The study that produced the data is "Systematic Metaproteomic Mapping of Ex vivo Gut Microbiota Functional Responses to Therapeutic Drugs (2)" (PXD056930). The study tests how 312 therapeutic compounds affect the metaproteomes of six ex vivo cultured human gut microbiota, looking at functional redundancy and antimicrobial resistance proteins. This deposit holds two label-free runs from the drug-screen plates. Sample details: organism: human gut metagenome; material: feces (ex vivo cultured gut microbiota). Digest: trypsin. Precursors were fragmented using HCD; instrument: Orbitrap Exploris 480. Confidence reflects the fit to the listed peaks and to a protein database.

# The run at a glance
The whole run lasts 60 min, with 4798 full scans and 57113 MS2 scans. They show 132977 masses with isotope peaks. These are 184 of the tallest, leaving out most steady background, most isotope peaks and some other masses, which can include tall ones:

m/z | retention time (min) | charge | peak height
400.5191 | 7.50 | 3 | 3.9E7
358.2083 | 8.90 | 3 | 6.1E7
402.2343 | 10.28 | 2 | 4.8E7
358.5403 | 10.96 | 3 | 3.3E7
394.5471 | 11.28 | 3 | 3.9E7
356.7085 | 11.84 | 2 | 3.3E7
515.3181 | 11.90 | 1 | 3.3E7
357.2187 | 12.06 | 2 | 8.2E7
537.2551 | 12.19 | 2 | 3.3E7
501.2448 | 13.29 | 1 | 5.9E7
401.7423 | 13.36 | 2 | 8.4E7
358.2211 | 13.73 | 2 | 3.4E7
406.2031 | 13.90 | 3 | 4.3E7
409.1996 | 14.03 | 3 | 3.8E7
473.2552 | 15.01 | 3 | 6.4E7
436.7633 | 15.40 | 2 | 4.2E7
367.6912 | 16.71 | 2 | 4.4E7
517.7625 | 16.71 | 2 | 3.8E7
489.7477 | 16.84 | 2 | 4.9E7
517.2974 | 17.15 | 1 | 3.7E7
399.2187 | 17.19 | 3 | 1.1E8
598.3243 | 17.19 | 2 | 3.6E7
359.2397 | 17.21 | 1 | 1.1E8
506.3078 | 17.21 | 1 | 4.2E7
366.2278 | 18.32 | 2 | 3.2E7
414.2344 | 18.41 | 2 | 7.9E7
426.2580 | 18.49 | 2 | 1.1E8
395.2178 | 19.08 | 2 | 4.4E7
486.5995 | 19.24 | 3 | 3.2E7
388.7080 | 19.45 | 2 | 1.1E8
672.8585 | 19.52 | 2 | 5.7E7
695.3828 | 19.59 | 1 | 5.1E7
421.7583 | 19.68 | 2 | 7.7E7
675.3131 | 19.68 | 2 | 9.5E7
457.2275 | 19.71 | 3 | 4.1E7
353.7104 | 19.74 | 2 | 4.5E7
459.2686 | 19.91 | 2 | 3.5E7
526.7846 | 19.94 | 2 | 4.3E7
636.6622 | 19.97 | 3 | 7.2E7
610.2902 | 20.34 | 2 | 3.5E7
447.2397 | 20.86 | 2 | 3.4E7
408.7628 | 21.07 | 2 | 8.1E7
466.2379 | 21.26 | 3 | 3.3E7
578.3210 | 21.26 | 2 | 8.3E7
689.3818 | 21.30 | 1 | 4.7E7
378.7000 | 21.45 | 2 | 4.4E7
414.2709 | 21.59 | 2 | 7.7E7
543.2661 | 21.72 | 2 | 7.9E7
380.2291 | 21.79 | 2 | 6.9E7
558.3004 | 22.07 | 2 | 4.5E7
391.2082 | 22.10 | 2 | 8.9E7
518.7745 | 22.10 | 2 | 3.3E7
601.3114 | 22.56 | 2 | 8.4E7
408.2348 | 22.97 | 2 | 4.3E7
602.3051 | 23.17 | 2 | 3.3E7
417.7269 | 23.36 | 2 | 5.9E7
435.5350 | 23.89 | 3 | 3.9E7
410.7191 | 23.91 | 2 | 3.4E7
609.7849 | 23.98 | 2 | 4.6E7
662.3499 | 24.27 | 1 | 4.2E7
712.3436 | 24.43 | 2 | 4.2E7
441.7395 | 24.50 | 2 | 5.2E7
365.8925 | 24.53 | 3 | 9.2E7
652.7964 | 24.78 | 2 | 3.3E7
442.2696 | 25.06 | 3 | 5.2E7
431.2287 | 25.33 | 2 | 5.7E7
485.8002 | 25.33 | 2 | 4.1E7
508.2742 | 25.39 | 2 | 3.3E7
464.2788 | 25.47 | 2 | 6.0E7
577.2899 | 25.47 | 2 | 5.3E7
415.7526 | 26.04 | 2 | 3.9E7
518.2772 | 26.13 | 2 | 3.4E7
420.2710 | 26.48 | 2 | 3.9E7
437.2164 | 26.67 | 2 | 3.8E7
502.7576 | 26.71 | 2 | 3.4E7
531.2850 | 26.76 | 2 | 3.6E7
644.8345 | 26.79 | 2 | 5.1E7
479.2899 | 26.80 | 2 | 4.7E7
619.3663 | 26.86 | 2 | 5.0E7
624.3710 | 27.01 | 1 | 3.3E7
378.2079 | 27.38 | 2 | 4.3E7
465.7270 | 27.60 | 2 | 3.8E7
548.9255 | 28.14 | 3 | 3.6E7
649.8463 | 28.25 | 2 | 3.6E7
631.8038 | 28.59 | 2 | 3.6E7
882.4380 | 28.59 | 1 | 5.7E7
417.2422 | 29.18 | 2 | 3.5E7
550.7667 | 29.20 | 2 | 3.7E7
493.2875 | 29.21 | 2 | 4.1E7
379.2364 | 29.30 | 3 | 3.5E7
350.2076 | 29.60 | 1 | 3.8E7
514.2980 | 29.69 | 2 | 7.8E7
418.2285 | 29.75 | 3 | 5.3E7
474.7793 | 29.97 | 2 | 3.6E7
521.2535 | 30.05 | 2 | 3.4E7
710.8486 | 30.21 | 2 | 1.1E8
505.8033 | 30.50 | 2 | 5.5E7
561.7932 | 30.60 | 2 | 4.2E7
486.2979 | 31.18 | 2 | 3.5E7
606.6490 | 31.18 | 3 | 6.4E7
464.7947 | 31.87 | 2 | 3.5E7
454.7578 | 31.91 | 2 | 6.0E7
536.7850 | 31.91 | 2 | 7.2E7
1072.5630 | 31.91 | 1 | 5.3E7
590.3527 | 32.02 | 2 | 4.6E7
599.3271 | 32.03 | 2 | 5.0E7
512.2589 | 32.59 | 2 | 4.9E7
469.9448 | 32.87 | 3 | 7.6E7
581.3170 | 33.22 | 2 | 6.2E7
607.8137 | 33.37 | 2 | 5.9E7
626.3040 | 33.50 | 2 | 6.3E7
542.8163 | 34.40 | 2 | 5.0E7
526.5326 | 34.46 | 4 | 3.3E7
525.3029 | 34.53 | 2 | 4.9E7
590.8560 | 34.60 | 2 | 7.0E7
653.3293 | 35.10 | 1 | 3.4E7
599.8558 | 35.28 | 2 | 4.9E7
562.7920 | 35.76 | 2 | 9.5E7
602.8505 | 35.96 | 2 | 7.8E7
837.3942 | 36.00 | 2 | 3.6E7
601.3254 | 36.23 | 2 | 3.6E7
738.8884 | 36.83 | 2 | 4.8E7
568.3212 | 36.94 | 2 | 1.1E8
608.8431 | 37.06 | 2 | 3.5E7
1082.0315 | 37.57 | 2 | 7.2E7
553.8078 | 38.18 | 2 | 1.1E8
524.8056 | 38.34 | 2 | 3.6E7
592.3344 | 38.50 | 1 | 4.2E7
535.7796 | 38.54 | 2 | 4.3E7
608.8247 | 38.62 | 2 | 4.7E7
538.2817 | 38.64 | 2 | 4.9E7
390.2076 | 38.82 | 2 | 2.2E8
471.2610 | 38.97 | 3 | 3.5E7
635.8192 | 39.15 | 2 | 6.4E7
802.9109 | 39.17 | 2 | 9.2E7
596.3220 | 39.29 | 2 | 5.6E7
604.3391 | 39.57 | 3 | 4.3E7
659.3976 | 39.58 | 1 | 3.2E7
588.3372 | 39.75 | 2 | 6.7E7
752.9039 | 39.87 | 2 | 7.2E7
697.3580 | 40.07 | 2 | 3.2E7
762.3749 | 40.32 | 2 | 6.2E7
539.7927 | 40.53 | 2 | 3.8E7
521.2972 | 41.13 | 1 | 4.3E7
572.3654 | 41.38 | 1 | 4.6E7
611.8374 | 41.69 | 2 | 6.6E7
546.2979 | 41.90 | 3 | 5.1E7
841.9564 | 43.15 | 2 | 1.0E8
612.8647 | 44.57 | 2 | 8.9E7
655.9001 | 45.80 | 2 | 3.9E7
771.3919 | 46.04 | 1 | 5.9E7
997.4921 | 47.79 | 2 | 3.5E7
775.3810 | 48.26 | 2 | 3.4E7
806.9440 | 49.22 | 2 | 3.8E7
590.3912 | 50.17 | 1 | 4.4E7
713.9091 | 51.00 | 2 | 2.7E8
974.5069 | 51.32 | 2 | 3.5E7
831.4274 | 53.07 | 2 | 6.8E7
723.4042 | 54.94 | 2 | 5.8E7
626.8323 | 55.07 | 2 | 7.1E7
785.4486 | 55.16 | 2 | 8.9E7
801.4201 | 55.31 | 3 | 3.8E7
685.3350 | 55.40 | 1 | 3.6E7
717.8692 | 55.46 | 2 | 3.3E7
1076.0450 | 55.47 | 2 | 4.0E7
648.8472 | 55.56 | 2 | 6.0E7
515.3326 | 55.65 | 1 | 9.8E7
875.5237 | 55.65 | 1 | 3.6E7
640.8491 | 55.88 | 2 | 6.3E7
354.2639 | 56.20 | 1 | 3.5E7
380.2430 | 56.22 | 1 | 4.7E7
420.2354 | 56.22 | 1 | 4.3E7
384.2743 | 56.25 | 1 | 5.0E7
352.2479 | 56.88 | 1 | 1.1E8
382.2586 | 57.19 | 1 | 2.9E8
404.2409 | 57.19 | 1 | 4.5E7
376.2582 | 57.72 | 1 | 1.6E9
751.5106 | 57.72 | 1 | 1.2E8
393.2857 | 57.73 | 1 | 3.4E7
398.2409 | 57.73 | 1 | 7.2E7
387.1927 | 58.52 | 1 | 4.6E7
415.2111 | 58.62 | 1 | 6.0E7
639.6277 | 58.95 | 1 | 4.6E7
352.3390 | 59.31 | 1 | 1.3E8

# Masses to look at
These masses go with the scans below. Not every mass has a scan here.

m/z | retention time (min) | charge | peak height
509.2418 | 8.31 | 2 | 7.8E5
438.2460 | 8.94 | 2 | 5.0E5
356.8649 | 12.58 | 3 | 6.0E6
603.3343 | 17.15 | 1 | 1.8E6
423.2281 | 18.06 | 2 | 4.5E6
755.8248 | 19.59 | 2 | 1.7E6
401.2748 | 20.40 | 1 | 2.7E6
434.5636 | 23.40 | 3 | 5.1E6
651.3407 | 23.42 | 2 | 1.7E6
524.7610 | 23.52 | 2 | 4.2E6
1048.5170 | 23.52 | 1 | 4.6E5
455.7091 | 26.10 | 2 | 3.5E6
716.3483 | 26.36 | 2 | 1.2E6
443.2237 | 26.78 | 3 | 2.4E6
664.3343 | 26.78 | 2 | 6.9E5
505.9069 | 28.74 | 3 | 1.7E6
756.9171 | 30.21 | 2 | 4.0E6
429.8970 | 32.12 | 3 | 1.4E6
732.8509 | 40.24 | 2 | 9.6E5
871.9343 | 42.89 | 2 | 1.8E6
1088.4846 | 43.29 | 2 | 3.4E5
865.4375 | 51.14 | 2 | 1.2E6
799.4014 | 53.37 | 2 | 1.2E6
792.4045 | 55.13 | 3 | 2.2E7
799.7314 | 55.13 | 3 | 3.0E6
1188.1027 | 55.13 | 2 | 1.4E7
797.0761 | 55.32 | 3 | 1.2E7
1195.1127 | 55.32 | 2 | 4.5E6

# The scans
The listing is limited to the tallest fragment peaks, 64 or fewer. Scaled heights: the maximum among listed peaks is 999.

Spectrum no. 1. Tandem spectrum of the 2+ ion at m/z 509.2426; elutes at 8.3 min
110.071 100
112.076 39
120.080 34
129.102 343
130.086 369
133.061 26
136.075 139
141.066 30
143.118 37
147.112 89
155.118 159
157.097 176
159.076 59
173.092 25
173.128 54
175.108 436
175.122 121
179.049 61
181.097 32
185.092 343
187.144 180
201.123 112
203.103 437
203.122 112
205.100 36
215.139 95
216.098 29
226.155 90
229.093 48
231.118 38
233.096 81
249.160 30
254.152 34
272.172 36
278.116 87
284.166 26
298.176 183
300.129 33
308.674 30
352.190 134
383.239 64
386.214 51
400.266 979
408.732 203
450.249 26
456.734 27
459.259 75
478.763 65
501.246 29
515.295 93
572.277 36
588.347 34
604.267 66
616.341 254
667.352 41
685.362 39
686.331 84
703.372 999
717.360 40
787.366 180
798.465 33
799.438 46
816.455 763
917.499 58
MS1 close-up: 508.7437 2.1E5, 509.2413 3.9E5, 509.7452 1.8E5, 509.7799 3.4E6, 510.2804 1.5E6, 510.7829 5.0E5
Rank 1: VMTNADNPR, probable, 90%
Annotated peaks:
m/z 175.122: y1
m/z 203.122: a2
m/z 231.118: b2
m/z 272.172: y2
m/z 386.214: y3
m/z 501.246: y4
m/z 572.277: y5
m/z 686.331: y6
m/z 787.366: y7

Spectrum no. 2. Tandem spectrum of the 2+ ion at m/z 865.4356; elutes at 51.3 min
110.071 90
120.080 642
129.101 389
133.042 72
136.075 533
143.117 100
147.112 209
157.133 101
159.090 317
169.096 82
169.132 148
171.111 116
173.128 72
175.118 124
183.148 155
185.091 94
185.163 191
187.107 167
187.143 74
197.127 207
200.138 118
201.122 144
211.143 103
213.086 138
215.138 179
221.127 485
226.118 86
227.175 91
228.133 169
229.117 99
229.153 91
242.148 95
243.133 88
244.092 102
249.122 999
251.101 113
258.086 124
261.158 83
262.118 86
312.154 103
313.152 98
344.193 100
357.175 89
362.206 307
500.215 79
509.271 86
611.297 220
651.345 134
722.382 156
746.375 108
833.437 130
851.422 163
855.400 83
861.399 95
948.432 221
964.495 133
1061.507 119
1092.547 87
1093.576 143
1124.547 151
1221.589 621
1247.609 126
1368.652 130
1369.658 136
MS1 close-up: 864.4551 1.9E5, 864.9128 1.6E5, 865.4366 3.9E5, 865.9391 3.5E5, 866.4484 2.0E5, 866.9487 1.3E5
Rank 1: TFIFPC(cam)IEAGNIGYK, secure, 99%
Annotated peaks:
m/z 120.080: immonium F
m/z 129.101: y1-H2O
m/z 133.042: immonium C(cam)
m/z 136.075: immonium Y
m/z 143.117: int. IG-CO
m/z 147.112: y1
m/z 171.111: int. IG
m/z 200.138: int. NI-CO
m/z 215.138: int. IE-CO
m/z 221.127: a2
m/z 228.133: int. NI
m/z 243.133: int. IE
m/z 249.122: b2
m/z 261.158: int. FI
m/z 344.193: b3-H2O
m/z 362.206: b3
m/z 500.215: int. PC(cam)IE
m/z 509.271: b4
m/z 611.297: y11²⁺
m/z 651.345: y6
m/z 722.382: y7
m/z 851.422: y8
m/z 964.495: y9
m/z 1061.507: b9-H2O
m/z 1124.547: y10
m/z 1221.589: y11
m/z 1368.652: y12
m/z 1369.658: y12 iso1

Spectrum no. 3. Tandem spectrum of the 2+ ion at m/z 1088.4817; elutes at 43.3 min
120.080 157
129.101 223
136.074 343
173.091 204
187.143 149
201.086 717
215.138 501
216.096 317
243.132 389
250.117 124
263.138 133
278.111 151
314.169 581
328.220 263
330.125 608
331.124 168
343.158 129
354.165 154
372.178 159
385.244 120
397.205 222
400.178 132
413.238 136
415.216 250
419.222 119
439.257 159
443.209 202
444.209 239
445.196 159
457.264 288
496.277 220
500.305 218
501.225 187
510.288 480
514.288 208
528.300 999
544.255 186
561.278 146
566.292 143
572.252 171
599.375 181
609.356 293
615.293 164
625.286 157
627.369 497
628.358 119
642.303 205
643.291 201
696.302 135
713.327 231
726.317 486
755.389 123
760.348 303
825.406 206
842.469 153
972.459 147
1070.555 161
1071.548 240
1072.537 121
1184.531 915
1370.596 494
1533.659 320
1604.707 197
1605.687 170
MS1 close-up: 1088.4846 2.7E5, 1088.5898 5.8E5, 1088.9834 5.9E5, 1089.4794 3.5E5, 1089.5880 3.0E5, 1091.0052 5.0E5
Rank 1: AEELEAYGEPDFVC(cam)FNASK, secure, 99%
Annotated peaks:
m/z 120.080: immonium F
m/z 129.101: y1-H2O
m/z 136.074: immonium Y
m/z 173.091: a2
m/z 201.086: b2
m/z 314.169: int. LEA
m/z 330.125: b3
m/z 415.216: a4
m/z 419.222: y4
m/z 443.209: b4
m/z 544.255: y9²⁺
m/z 566.292: y5
m/z 572.252: b5
m/z 615.293: a6
m/z 625.286: b6-H2O
m/z 643.291: b6
m/z 726.317: y6
m/z 972.459: y8
m/z 1184.531: y10
m/z 1370.596: y12
m/z 1533.659: y13
m/z 1604.707: y14

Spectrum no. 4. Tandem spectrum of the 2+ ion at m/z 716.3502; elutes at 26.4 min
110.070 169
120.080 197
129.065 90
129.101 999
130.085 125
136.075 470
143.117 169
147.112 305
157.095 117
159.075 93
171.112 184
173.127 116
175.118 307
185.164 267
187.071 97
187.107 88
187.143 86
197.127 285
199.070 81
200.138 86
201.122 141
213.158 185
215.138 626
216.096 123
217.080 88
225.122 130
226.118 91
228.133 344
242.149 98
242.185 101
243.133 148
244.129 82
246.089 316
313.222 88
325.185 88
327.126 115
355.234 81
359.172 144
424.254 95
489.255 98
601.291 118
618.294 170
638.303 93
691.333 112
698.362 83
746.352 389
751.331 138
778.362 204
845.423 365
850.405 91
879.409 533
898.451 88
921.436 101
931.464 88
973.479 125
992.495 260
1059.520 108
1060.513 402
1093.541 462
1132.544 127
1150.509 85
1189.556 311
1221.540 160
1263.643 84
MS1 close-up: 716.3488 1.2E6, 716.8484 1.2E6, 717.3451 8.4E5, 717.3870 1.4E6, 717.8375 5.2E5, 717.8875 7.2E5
Rank 1: GVSEGAGKYMTGFK, favoured, 75% or something else, outside chance, 25%
Annotated peaks:
m/z 120.080: immonium F
m/z 129.101: a2
m/z 130.085: y1-NH3
m/z 136.075: immonium Y
m/z 147.112: y1
m/z 157.095: b2
m/z 226.118: b3-H2O
m/z 244.129: b3
m/z 638.303: y12²⁺
m/z 746.352: y6
m/z 931.464: y8
m/z 1059.520: y10

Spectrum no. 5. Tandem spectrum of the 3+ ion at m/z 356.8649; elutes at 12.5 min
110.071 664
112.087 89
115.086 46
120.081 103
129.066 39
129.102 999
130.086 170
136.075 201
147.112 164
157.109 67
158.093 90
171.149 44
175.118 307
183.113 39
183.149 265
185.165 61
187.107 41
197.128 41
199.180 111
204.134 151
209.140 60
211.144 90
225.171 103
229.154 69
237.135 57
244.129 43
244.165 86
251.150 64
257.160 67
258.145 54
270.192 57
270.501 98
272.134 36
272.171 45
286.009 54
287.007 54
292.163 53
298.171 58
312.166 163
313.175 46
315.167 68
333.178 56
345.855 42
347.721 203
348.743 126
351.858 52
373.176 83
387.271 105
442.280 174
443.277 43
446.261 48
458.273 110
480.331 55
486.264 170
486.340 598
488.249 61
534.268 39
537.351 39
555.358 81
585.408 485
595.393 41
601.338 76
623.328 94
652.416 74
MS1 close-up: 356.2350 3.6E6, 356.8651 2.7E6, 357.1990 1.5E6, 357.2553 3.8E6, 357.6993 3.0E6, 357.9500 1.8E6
Rank 1: RDTLHLEGK, secure, 99%
Annotated peaks:
m/z 110.071: immonium H
m/z 112.087: immonium R-NH3
m/z 129.102: y1-H2O
m/z 130.086: y1-NH3
m/z 147.112: y1
m/z 187.107: y2-NH3
m/z 204.134: y2
m/z 272.134: b2
m/z 292.163: y5²⁺
m/z 312.166: b5²⁺
m/z 315.167: y3-H2O
m/z 333.178: y3
m/z 373.176: b3
m/z 446.261: y4
m/z 458.273: a4
m/z 486.264: b4
m/z 623.328: b5

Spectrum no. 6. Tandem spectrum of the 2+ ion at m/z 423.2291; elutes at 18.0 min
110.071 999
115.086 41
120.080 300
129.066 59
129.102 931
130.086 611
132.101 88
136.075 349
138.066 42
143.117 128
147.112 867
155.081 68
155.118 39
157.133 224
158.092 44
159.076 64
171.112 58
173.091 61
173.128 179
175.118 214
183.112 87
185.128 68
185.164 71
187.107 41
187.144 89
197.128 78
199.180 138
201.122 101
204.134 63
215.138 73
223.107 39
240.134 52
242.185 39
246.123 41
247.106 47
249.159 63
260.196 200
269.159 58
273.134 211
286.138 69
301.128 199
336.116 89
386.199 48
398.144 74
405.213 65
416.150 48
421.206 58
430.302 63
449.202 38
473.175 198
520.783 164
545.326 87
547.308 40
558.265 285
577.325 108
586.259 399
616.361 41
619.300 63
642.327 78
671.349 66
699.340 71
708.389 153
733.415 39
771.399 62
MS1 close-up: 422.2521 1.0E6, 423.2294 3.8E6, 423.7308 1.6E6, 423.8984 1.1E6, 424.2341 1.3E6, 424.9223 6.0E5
Rank 1: HYDGLLK, probable, 85% or YHDGILK, outside chance, 10%
Different peptides fit this precursor.
Annotated peaks (top candidate):
m/z 110.071: immonium H
m/z 129.102: y1-H2O
m/z 130.086: y1-NH3
m/z 136.075: immonium Y
m/z 143.117: int. GL-CO
m/z 147.112: y1
m/z 171.112: int. GL
m/z 242.185: y2-H2O
m/z 260.196: y2
m/z 273.134: a2
m/z 286.138: int. DGL
m/z 301.128: b2
m/z 336.116: int. YDG
m/z 398.144: b3-H2O
m/z 416.150: b3
m/z 430.302: y4
m/z 449.202: int. YDGL
m/z 473.175: b4
m/z 545.326: y5
m/z 558.265: a5
m/z 586.259: b5
m/z 671.349: a6
m/z 699.340: b6
m/z 708.389: y6

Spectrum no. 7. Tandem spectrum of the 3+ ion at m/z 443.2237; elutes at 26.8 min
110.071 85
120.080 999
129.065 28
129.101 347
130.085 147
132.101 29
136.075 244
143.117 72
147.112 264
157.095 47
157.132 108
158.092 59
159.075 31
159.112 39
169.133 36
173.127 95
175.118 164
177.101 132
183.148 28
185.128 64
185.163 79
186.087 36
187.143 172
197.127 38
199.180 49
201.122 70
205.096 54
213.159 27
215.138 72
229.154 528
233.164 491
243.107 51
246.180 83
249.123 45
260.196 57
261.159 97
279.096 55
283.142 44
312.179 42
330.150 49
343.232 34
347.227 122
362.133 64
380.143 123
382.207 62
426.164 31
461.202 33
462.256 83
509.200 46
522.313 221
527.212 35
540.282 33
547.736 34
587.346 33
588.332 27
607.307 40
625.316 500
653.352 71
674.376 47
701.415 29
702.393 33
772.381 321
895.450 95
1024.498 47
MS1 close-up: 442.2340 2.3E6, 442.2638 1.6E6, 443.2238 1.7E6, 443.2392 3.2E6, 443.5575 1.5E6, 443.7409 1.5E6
Rank 1: VGFEGGQMPLHR, secure, 99%
Annotated peaks:
m/z 110.071: immonium H
m/z 120.080: immonium F
m/z 129.101: a2
m/z 157.095: b2
m/z 158.092: y1-NH3
m/z 175.118: y1
m/z 243.107: int. GGQ
m/z 312.179: y2
m/z 522.313: y4
m/z 653.352: y5
m/z 895.450: y8
m/z 1024.498: y9

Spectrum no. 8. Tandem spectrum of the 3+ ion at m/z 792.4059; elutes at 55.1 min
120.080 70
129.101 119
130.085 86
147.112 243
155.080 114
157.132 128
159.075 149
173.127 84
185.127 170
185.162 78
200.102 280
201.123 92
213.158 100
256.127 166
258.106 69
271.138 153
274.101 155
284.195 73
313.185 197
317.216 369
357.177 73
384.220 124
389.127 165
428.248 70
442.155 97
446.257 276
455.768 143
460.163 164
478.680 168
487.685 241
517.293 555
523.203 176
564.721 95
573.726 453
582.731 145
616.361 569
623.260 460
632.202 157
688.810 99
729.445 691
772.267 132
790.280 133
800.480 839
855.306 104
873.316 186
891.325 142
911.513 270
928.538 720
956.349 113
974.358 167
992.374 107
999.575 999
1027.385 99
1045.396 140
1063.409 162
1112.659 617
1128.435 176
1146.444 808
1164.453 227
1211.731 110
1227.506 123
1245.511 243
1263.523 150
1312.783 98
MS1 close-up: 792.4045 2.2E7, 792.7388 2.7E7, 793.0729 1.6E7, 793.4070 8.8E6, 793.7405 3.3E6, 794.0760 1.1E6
Rank 1: TGDDAGDGTTTATVLAQAIVAEGLK, secure, 99%
Annotated peaks:
m/z 129.101: y1-H2O
m/z 130.085: y1-NH3
m/z 147.112: y1
m/z 157.132: int. LA-CO
m/z 159.075: b2
m/z 173.127: int. TV-CO
m/z 185.127: int. LA
m/z 185.162: int. VL-CO
m/z 200.102: int. AQ
m/z 201.123: int. TV
m/z 213.158: int. VL
m/z 258.106: int. AEG
m/z 271.138: int. AQA
m/z 274.101: b3
m/z 284.195: int. VLA
m/z 313.185: int. LAQ
m/z 317.216: y3
m/z 384.220: int. LAQA
m/z 389.127: b4
m/z 428.248: y4-H2O
m/z 442.155: b5-H2O
m/z 446.257: y4
m/z 455.768: y9-H2O²⁺
m/z 460.163: b5
m/z 517.293: y5
m/z 616.361: y6
m/z 729.445: y7
m/z 772.267: b9-H2O
m/z 790.280: b9
m/z 800.480: y8
m/z 873.316: b10-H2O
m/z 891.325: b10
m/z 911.513: y9-NH3
m/z 928.538: y9
m/z 974.358: b11-H2O
m/z 992.374: b11
m/z 999.575: y10
m/z 1045.396: b12-H2O
m/z 1063.409: b12
m/z 1112.659: y11
m/z 1146.444: b13-H2O
m/z 1164.453: b13
m/z 1211.731: y12
m/z 1245.511: b14-H2O
m/z 1263.523: b14
m/z 1312.783: y13

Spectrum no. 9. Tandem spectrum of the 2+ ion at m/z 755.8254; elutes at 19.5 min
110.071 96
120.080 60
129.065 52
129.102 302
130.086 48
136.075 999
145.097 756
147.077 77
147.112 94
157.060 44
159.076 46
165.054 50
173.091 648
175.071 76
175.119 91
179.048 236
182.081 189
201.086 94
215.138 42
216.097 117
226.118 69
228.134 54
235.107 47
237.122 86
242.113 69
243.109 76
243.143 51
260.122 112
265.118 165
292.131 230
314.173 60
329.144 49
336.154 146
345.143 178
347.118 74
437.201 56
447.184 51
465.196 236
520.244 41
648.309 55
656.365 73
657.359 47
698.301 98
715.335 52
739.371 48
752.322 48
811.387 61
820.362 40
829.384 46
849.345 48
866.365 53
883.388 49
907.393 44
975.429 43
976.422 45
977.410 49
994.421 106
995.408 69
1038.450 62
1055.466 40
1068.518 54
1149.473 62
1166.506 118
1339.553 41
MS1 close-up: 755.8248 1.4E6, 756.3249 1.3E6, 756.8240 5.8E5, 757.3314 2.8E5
Rank 1: TASSGDYNKNQYY, secure, 99%
Annotated peaks:
m/z 136.075: immonium Y
m/z 145.097: a2
m/z 147.077: int. SS-CO
m/z 157.060: int. SS-H2O
m/z 159.076: int. AS
m/z 173.091: b2
m/z 175.071: int. SS
m/z 182.081: y1
m/z 242.113: b3-H2O
m/z 243.109: int. NQ
m/z 243.143: int. NK
m/z 260.122: b3
m/z 329.144: b4-H2O
m/z 345.143: y2
m/z 347.118: int. SSGD
m/z 698.301: y5-NH3
m/z 715.335: y5
m/z 829.384: y6
m/z 975.429: y7-NH3
m/z 1038.450: b10
m/z 1149.473: b11-NH3
m/z 1166.506: b11

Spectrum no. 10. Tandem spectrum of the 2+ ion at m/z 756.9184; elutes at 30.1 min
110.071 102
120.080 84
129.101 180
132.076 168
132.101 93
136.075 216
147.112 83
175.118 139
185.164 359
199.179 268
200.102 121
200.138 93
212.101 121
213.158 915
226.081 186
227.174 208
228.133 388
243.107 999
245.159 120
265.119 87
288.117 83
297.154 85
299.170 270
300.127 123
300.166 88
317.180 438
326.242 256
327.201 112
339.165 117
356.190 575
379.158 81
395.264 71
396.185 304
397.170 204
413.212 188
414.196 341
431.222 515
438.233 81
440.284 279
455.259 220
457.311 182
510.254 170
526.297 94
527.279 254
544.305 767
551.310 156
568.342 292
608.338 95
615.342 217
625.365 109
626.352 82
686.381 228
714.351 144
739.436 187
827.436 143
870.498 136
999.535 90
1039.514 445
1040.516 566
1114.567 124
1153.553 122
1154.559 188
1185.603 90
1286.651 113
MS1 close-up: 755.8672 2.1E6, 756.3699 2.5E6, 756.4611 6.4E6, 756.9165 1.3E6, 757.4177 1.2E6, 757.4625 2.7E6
Rank 1: LLTADELAAAPAQTK, secure, 99%
Annotated peaks:
m/z 129.101: y1-H2O
m/z 147.112: y1
m/z 199.179: a2
m/z 227.174: b2
m/z 526.297: y5-H2O
m/z 527.279: y5-NH3
m/z 544.305: y5
m/z 615.342: y6
m/z 686.381: y7
m/z 870.498: y9
m/z 999.535: y10
m/z 1114.567: y11
m/z 1185.603: y12
m/z 1286.651: y13

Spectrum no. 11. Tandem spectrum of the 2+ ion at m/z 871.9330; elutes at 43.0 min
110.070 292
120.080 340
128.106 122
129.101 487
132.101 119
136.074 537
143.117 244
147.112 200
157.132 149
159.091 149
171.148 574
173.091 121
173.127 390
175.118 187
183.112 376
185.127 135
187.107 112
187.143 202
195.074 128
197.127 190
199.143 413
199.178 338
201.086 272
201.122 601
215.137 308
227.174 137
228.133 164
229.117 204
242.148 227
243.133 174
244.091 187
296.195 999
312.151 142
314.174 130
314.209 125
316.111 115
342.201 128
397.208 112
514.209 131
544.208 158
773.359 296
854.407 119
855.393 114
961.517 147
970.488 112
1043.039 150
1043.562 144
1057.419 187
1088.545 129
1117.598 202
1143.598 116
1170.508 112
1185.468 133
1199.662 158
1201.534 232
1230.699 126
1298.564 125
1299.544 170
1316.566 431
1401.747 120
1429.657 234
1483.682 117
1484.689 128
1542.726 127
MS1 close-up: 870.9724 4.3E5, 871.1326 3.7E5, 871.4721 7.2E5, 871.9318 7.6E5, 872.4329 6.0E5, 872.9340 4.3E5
Rank 1: VTLIDGSFHPVDSDQL, probable, 90%
Annotated peaks:
m/z 110.070: immonium H
m/z 120.080: immonium F
m/z 132.101: y1
m/z 173.127: a2
m/z 183.112: b2-H2O
m/z 201.122: b2
m/z 242.148: y2-H2O
m/z 243.133: y2-NH3
m/z 296.195: b3-H2O
m/z 312.151: int. PVD
m/z 314.209: b3
m/z 342.201: int. LID
m/z 514.209: int. PVDSD
m/z 773.359: y7
m/z 970.488: b9
m/z 1201.534: y11
m/z 1298.564: y12-H2O
m/z 1299.544: y12-NH3
m/z 1316.566: y12
m/z 1429.657: y13
m/z 1483.682: b14
m/z 1484.689: b14 iso1
m/z 1542.726: y14

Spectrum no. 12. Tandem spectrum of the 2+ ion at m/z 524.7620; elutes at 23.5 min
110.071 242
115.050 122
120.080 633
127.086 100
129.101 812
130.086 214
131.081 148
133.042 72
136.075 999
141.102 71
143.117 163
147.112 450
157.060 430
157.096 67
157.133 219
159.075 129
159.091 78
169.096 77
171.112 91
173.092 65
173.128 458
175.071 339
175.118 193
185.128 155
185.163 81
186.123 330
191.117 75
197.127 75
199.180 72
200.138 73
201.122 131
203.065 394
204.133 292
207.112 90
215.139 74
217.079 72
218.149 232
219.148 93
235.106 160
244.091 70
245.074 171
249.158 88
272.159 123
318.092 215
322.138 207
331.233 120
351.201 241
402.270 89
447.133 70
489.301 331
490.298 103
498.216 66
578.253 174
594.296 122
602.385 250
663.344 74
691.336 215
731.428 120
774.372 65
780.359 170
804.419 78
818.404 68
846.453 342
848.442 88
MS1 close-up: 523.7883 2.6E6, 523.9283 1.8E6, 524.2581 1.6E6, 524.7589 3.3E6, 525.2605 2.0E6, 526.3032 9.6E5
Rank 1: SDDEISALAK, secure, 99%
Annotated peaks:
m/z 129.101: y1-H2O
m/z 130.086: y1-NH3
m/z 147.112: y1
m/z 175.071: a2
m/z 200.138: y2-H2O
m/z 201.122: y2-NH3
m/z 203.065: b2
m/z 218.149: y2
m/z 272.159: int. ISA
m/z 318.092: b3
m/z 331.233: y3
m/z 402.270: y4
m/z 447.133: b4
m/z 489.301: y5
m/z 602.385: y6
m/z 731.428: y7
m/z 846.453: y8

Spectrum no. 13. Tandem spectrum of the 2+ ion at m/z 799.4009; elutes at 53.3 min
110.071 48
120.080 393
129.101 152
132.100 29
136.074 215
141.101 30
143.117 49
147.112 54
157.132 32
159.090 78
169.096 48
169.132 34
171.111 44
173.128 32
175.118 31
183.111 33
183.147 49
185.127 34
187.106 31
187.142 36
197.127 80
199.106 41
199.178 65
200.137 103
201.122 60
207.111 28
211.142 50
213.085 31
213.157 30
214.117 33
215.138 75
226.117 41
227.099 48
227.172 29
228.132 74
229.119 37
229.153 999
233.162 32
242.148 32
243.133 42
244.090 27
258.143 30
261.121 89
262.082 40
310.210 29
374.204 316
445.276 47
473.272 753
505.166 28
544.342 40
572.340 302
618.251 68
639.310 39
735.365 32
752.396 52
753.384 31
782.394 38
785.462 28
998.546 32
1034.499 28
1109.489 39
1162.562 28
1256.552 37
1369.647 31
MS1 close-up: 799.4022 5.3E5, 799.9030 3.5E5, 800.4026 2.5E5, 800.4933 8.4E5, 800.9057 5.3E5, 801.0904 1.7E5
Rank 1: NM(ox)ENLKSEFFIPL, secure, 98%
Annotated peaks:
m/z 120.080: immonium F
m/z 132.100: y1
m/z 211.142: y2-H2O
m/z 229.153: y2
m/z 262.082: b2
m/z 505.166: b4
m/z 618.251: b5
m/z 1109.489: b9
m/z 1256.552: b10
m/z 1369.647: b11

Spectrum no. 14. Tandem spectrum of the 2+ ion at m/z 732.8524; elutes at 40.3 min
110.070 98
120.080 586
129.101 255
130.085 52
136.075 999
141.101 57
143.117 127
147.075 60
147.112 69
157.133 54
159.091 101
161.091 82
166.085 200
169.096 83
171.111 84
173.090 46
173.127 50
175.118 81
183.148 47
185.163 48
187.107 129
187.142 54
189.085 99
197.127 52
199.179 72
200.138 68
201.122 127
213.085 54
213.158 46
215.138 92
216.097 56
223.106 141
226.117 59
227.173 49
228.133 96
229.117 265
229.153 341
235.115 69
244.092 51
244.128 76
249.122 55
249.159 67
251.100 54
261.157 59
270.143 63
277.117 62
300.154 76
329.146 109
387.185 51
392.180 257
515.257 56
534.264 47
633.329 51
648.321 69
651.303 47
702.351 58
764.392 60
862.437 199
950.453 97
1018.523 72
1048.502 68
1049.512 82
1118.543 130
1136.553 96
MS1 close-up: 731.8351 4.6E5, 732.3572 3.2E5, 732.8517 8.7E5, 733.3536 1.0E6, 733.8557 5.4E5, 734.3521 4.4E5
Rank 1: TSVEPHIGEVSYF, secure, 99%
Annotated peaks:
m/z 110.070: immonium H
m/z 120.080: immonium F
m/z 136.075: immonium Y
m/z 143.117: int. IG-CO
m/z 161.091: a2
m/z 166.085: y1
m/z 169.096: int. SV-H2O
m/z 171.111: int. IG
m/z 187.107: int. SV
m/z 189.085: b2
m/z 201.122: int. VE-CO
m/z 223.106: int. SY-CO
m/z 229.117: int. VE
m/z 251.100: int. SY
m/z 270.143: b3-H2O
m/z 300.154: int. IGE
m/z 329.146: y2
m/z 515.257: y4
m/z 534.264: int. PHIGE
m/z 633.329: int. PHIGEV
m/z 651.303: b6
m/z 764.392: b7
m/z 950.453: b9
m/z 1048.502: y9
m/z 1049.512: b10
m/z 1118.543: b11-H2O
m/z 1136.553: b11

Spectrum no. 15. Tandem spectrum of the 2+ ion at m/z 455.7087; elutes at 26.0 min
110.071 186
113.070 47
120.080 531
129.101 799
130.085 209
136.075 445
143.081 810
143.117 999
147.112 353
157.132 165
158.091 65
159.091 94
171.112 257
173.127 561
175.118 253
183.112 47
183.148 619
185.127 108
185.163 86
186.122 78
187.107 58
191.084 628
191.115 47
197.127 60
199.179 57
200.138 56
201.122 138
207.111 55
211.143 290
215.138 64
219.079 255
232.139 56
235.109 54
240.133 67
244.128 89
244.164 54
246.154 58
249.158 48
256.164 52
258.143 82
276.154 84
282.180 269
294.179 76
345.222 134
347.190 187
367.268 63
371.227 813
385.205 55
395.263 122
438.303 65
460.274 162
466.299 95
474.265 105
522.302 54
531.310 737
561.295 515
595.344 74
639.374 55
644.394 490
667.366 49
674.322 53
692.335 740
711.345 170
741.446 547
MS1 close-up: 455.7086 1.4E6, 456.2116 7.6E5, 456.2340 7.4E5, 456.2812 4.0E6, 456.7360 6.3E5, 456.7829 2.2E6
Rank 1: SMMSELGR, secure, 99%
Annotated peaks:
m/z 158.091: y1-NH3
m/z 175.118: y1
m/z 191.084: a2
m/z 219.079: b2
m/z 232.139: y2
m/z 345.222: y3
m/z 474.265: y4
m/z 561.295: y5
m/z 674.322: y6-H2O
m/z 692.335: y6

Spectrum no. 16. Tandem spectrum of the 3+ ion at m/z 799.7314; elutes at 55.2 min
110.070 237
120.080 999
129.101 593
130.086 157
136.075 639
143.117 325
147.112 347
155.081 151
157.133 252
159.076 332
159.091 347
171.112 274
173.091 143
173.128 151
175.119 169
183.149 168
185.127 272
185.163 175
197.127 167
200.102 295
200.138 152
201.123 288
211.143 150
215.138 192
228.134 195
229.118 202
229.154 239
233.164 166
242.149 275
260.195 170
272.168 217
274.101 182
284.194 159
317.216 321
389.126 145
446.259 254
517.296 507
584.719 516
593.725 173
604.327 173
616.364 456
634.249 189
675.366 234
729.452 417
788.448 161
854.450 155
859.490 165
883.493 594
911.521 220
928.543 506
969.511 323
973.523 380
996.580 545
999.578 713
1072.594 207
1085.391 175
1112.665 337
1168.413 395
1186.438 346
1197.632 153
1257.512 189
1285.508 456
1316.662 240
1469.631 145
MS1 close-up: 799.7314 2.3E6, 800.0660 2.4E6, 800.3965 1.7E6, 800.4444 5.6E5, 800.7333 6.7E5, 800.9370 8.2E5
Compared with scan 8, this peptide measures about 21.98 Da heavier. Shared peaks include scan 8's y3, y4, y5, y6, y7, y9, y10 and y11. Moved by the same mass: scan 8's b12 to 1085.391, b13 to 1186.438, b14 to 1285.508.
Rank 1: TGDDAGDGTTTATVLAQAIVAEGLK plus a sodium ion in place of a proton (+21.982 Da), site not determined, probable, 90%
Annotated peaks:
m/z 129.101: y1-H2O
m/z 130.086: y1-NH3
m/z 147.112: y1
m/z 159.076: b2
m/z 260.195: y2
m/z 274.101: b3
m/z 284.194: int. VLA
m/z 317.216: y3
m/z 389.126: b4
m/z 446.259: y4
m/z 517.296: y5
m/z 616.364: y6
m/z 729.452: y7
m/z 911.521: y9-NH3
m/z 928.543: y9
m/z 969.511: y20²⁺
m/z 999.578: y10
m/z 1085.391: b12
m/z 1112.665: y11
m/z 1186.438: b13
m/z 1257.512: a14
m/z 1285.508: b14
m/z 1469.631: b16

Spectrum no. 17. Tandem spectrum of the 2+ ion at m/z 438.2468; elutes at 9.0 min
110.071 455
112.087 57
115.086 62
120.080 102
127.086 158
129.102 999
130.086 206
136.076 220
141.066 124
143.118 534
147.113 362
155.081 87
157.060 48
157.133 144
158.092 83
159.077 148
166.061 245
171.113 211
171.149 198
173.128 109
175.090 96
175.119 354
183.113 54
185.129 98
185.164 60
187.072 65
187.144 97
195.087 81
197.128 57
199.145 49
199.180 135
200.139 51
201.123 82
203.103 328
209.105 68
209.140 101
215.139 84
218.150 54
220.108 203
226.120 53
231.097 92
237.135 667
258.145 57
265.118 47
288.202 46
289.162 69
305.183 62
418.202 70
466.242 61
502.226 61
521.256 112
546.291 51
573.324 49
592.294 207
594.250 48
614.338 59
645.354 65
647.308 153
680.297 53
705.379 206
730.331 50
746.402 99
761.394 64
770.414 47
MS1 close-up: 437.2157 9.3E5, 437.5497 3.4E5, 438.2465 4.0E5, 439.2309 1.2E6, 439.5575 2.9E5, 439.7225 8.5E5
Rank 1: AVIASESAK, probable, 90%
Annotated peaks:
m/z 129.102: y1-H2O
m/z 130.086: y1-NH3
m/z 143.118: a2
m/z 147.113: y1
m/z 171.113: b2
m/z 200.139: y2-H2O
m/z 201.123: y2-NH3
m/z 209.105: y4-NH3²⁺
m/z 218.150: y2
m/z 305.183: y3
m/z 521.256: y5
m/z 592.294: y6
m/z 705.379: y7

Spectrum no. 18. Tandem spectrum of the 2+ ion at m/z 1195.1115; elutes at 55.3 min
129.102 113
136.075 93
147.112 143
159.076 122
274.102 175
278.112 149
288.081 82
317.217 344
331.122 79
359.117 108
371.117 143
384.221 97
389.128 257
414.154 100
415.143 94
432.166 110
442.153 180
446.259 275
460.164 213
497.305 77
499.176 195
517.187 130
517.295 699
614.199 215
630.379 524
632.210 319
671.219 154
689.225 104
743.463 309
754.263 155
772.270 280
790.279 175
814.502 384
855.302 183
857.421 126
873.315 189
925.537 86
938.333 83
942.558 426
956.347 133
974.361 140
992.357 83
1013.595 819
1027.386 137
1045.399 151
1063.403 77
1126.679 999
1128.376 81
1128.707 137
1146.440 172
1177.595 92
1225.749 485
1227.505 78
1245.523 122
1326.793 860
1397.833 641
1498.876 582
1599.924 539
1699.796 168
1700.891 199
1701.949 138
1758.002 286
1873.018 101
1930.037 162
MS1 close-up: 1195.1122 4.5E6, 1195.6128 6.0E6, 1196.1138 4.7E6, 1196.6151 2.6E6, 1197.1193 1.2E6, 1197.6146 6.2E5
Rank 1: unknown

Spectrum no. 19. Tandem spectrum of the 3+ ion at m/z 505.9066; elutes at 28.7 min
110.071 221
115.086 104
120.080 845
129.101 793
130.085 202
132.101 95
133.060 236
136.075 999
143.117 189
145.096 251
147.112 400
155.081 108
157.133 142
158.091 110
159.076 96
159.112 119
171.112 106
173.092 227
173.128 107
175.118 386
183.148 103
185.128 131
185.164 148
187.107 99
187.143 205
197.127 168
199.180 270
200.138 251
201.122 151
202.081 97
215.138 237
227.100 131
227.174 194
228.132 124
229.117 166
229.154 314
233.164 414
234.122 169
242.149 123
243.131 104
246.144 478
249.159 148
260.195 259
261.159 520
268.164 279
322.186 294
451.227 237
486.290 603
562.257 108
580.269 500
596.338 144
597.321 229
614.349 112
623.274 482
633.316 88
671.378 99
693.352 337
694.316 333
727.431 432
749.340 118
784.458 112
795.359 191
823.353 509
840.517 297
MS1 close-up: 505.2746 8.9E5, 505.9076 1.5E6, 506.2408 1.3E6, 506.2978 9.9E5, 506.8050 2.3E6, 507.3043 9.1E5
Rank 1: TRYSDAELEEFR, secure, 99%
Annotated peaks:
m/z 120.080: immonium F
m/z 136.075: immonium Y
m/z 158.091: y1-NH3
m/z 175.118: y1
m/z 322.186: y2
m/z 451.227: y3
m/z 562.257: y4-H2O
m/z 580.269: y4
m/z 623.274: b5
m/z 693.352: y5
m/z 694.316: b6
m/z 795.359: a7
m/z 823.353: b7

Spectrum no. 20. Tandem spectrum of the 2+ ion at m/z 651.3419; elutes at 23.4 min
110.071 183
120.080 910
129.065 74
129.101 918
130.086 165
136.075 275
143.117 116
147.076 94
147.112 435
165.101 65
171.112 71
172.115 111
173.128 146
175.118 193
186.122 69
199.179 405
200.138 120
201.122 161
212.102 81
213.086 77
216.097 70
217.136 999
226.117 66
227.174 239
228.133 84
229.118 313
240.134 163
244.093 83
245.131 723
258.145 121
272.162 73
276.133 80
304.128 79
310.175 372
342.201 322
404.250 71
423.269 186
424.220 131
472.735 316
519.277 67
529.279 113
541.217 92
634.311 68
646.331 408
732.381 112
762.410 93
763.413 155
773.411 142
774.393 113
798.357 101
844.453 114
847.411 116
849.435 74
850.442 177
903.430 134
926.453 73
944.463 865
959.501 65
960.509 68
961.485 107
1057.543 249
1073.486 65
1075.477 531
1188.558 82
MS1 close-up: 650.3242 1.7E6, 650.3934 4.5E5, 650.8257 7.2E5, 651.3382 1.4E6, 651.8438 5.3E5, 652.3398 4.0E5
Rank 1: MILPDNVDKEK, secure, 99%
Annotated peaks:
m/z 129.101: y1-H2O
m/z 130.086: y1-NH3
m/z 147.112: y1
m/z 217.136: a2
m/z 245.131: b2
m/z 258.145: y2-H2O
m/z 404.250: y3
m/z 472.735: y8²⁺
m/z 519.277: y4
m/z 529.279: y9²⁺
m/z 732.381: y6
m/z 847.411: y7
m/z 926.453: y8-H2O
m/z 944.463: y8
m/z 1057.543: y9

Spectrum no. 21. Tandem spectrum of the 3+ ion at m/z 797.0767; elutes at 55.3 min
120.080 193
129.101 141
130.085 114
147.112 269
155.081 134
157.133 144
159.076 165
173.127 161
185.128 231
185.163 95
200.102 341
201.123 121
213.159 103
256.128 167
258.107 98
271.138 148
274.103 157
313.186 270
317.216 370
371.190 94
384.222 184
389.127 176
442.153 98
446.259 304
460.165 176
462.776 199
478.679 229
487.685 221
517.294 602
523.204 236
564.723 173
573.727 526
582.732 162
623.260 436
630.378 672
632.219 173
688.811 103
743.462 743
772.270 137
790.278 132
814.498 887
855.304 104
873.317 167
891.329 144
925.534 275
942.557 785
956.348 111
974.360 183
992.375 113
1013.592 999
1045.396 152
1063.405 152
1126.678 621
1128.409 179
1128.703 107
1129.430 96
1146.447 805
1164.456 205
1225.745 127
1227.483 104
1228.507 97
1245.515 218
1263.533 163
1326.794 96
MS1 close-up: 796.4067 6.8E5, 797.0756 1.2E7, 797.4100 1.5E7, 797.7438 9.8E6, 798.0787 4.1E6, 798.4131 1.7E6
Rank 1: unknown

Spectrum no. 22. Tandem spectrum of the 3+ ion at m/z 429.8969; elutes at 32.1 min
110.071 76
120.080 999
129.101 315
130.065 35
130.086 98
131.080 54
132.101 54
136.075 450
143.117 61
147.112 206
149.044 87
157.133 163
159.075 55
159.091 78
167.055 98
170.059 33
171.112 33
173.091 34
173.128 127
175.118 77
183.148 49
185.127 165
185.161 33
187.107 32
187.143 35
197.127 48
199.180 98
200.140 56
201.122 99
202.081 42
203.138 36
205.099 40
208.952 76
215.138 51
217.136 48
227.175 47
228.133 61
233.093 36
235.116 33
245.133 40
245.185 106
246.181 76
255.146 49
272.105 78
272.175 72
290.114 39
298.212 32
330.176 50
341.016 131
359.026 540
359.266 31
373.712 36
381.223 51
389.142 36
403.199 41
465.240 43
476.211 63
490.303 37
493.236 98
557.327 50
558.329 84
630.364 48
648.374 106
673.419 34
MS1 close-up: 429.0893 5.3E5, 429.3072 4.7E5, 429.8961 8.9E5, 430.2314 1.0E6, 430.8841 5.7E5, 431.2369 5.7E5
Rank 1: KSNYFGTMLVK, probable, 95%
Annotated peaks:
m/z 120.080: immonium F
m/z 129.101: y1-H2O
m/z 130.086: y1-NH3
m/z 136.075: immonium Y
m/z 147.112: y1
m/z 246.181: y2
m/z 272.105: int. GTM-H2O
m/z 290.114: int. GTM
m/z 330.176: b3
m/z 359.266: y3
m/z 403.199: int. GTML
m/z 465.240: a4
m/z 476.211: b4-NH3
m/z 490.303: y4
m/z 493.236: b4
m/z 630.364: y6-H2O
m/z 648.374: y6

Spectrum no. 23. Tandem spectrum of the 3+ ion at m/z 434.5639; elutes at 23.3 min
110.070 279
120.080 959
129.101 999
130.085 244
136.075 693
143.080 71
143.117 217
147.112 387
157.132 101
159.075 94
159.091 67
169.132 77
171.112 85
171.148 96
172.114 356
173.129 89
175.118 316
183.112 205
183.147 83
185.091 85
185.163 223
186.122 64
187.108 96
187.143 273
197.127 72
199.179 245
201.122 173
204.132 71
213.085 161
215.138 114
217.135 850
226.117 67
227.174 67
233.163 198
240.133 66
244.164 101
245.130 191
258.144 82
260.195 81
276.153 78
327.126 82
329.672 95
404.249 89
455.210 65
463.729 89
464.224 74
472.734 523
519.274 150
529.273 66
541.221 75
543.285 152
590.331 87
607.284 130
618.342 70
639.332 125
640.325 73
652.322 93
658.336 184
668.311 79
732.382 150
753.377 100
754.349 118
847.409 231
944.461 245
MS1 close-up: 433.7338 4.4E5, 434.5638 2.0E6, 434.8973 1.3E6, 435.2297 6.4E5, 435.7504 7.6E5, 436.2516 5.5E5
Same neutral mass as scan 20, at another charge and at about the same time. The peaks in common include that scan's y1, y3, y4, y6, y7, y8, y8²⁺ and y9²⁺.
Rank 1: MILPDNVDKEK, secure, 99%
Annotated peaks:
m/z 129.101: y1-H2O
m/z 130.085: y1-NH3
m/z 147.112: y1
m/z 217.135: a2
m/z 245.130: b2
m/z 258.144: y2-H2O
m/z 276.153: y2
m/z 327.126: int. PDN
m/z 404.249: y3
m/z 463.729: y8-H2O²⁺
m/z 464.224: y8-NH3²⁺
m/z 472.734: y8²⁺
m/z 519.274: y4
m/z 529.273: y9²⁺
m/z 541.221: int. PDNVD
m/z 618.342: y5
m/z 732.382: y6
m/z 847.409: y7
m/z 944.461: y8

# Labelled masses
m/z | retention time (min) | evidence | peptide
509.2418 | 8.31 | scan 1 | VMTNADNPR
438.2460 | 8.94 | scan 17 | AVIASESAK
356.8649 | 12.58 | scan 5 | RDTLHLEGK
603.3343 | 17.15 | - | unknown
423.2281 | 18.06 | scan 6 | HYDGLLK
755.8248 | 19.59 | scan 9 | TASSGDYNKNQYY
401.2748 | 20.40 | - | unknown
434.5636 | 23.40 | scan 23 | MILPDNVDKEK
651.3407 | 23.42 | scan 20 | MILPDNVDKEK
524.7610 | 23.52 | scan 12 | SDDEISALAK
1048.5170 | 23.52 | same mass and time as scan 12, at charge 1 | SDDEISALAK
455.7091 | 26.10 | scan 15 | SMMSELGR
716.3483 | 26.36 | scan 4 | GVSEGAGKYMTGFK (uncertain)
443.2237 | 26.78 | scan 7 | VGFEGGQMPLHR
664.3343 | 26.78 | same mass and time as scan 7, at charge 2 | VGFEGGQMPLHR
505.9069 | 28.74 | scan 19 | TRYSDAELEEFR
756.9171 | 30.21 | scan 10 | LLTADELAAAPAQTK
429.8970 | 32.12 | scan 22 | KSNYFGTMLVK
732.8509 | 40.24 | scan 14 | TSVEPHIGEVSYF
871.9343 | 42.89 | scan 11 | VTLIDGSFHPVDSDQL
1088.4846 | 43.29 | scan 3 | AEELEAYGEPDFVC(cam)FNASK
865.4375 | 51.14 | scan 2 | TFIFPC(cam)IEAGNIGYK
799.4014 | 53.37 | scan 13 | NM(ox)ENLKSEFFIPL
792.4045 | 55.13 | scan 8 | TGDDAGDGTTTATVLAQAIVAEGLK
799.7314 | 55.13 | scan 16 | TGDDAGDGTTTATVLAQAIVAEGLK with a sodium ion in place of a proton (+21.982 Da) (unlocalised)
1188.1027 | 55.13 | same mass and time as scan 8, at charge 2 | TGDDAGDGTTTATVLAQAIVAEGLK
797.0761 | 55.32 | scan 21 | unknown
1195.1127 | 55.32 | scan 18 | unknown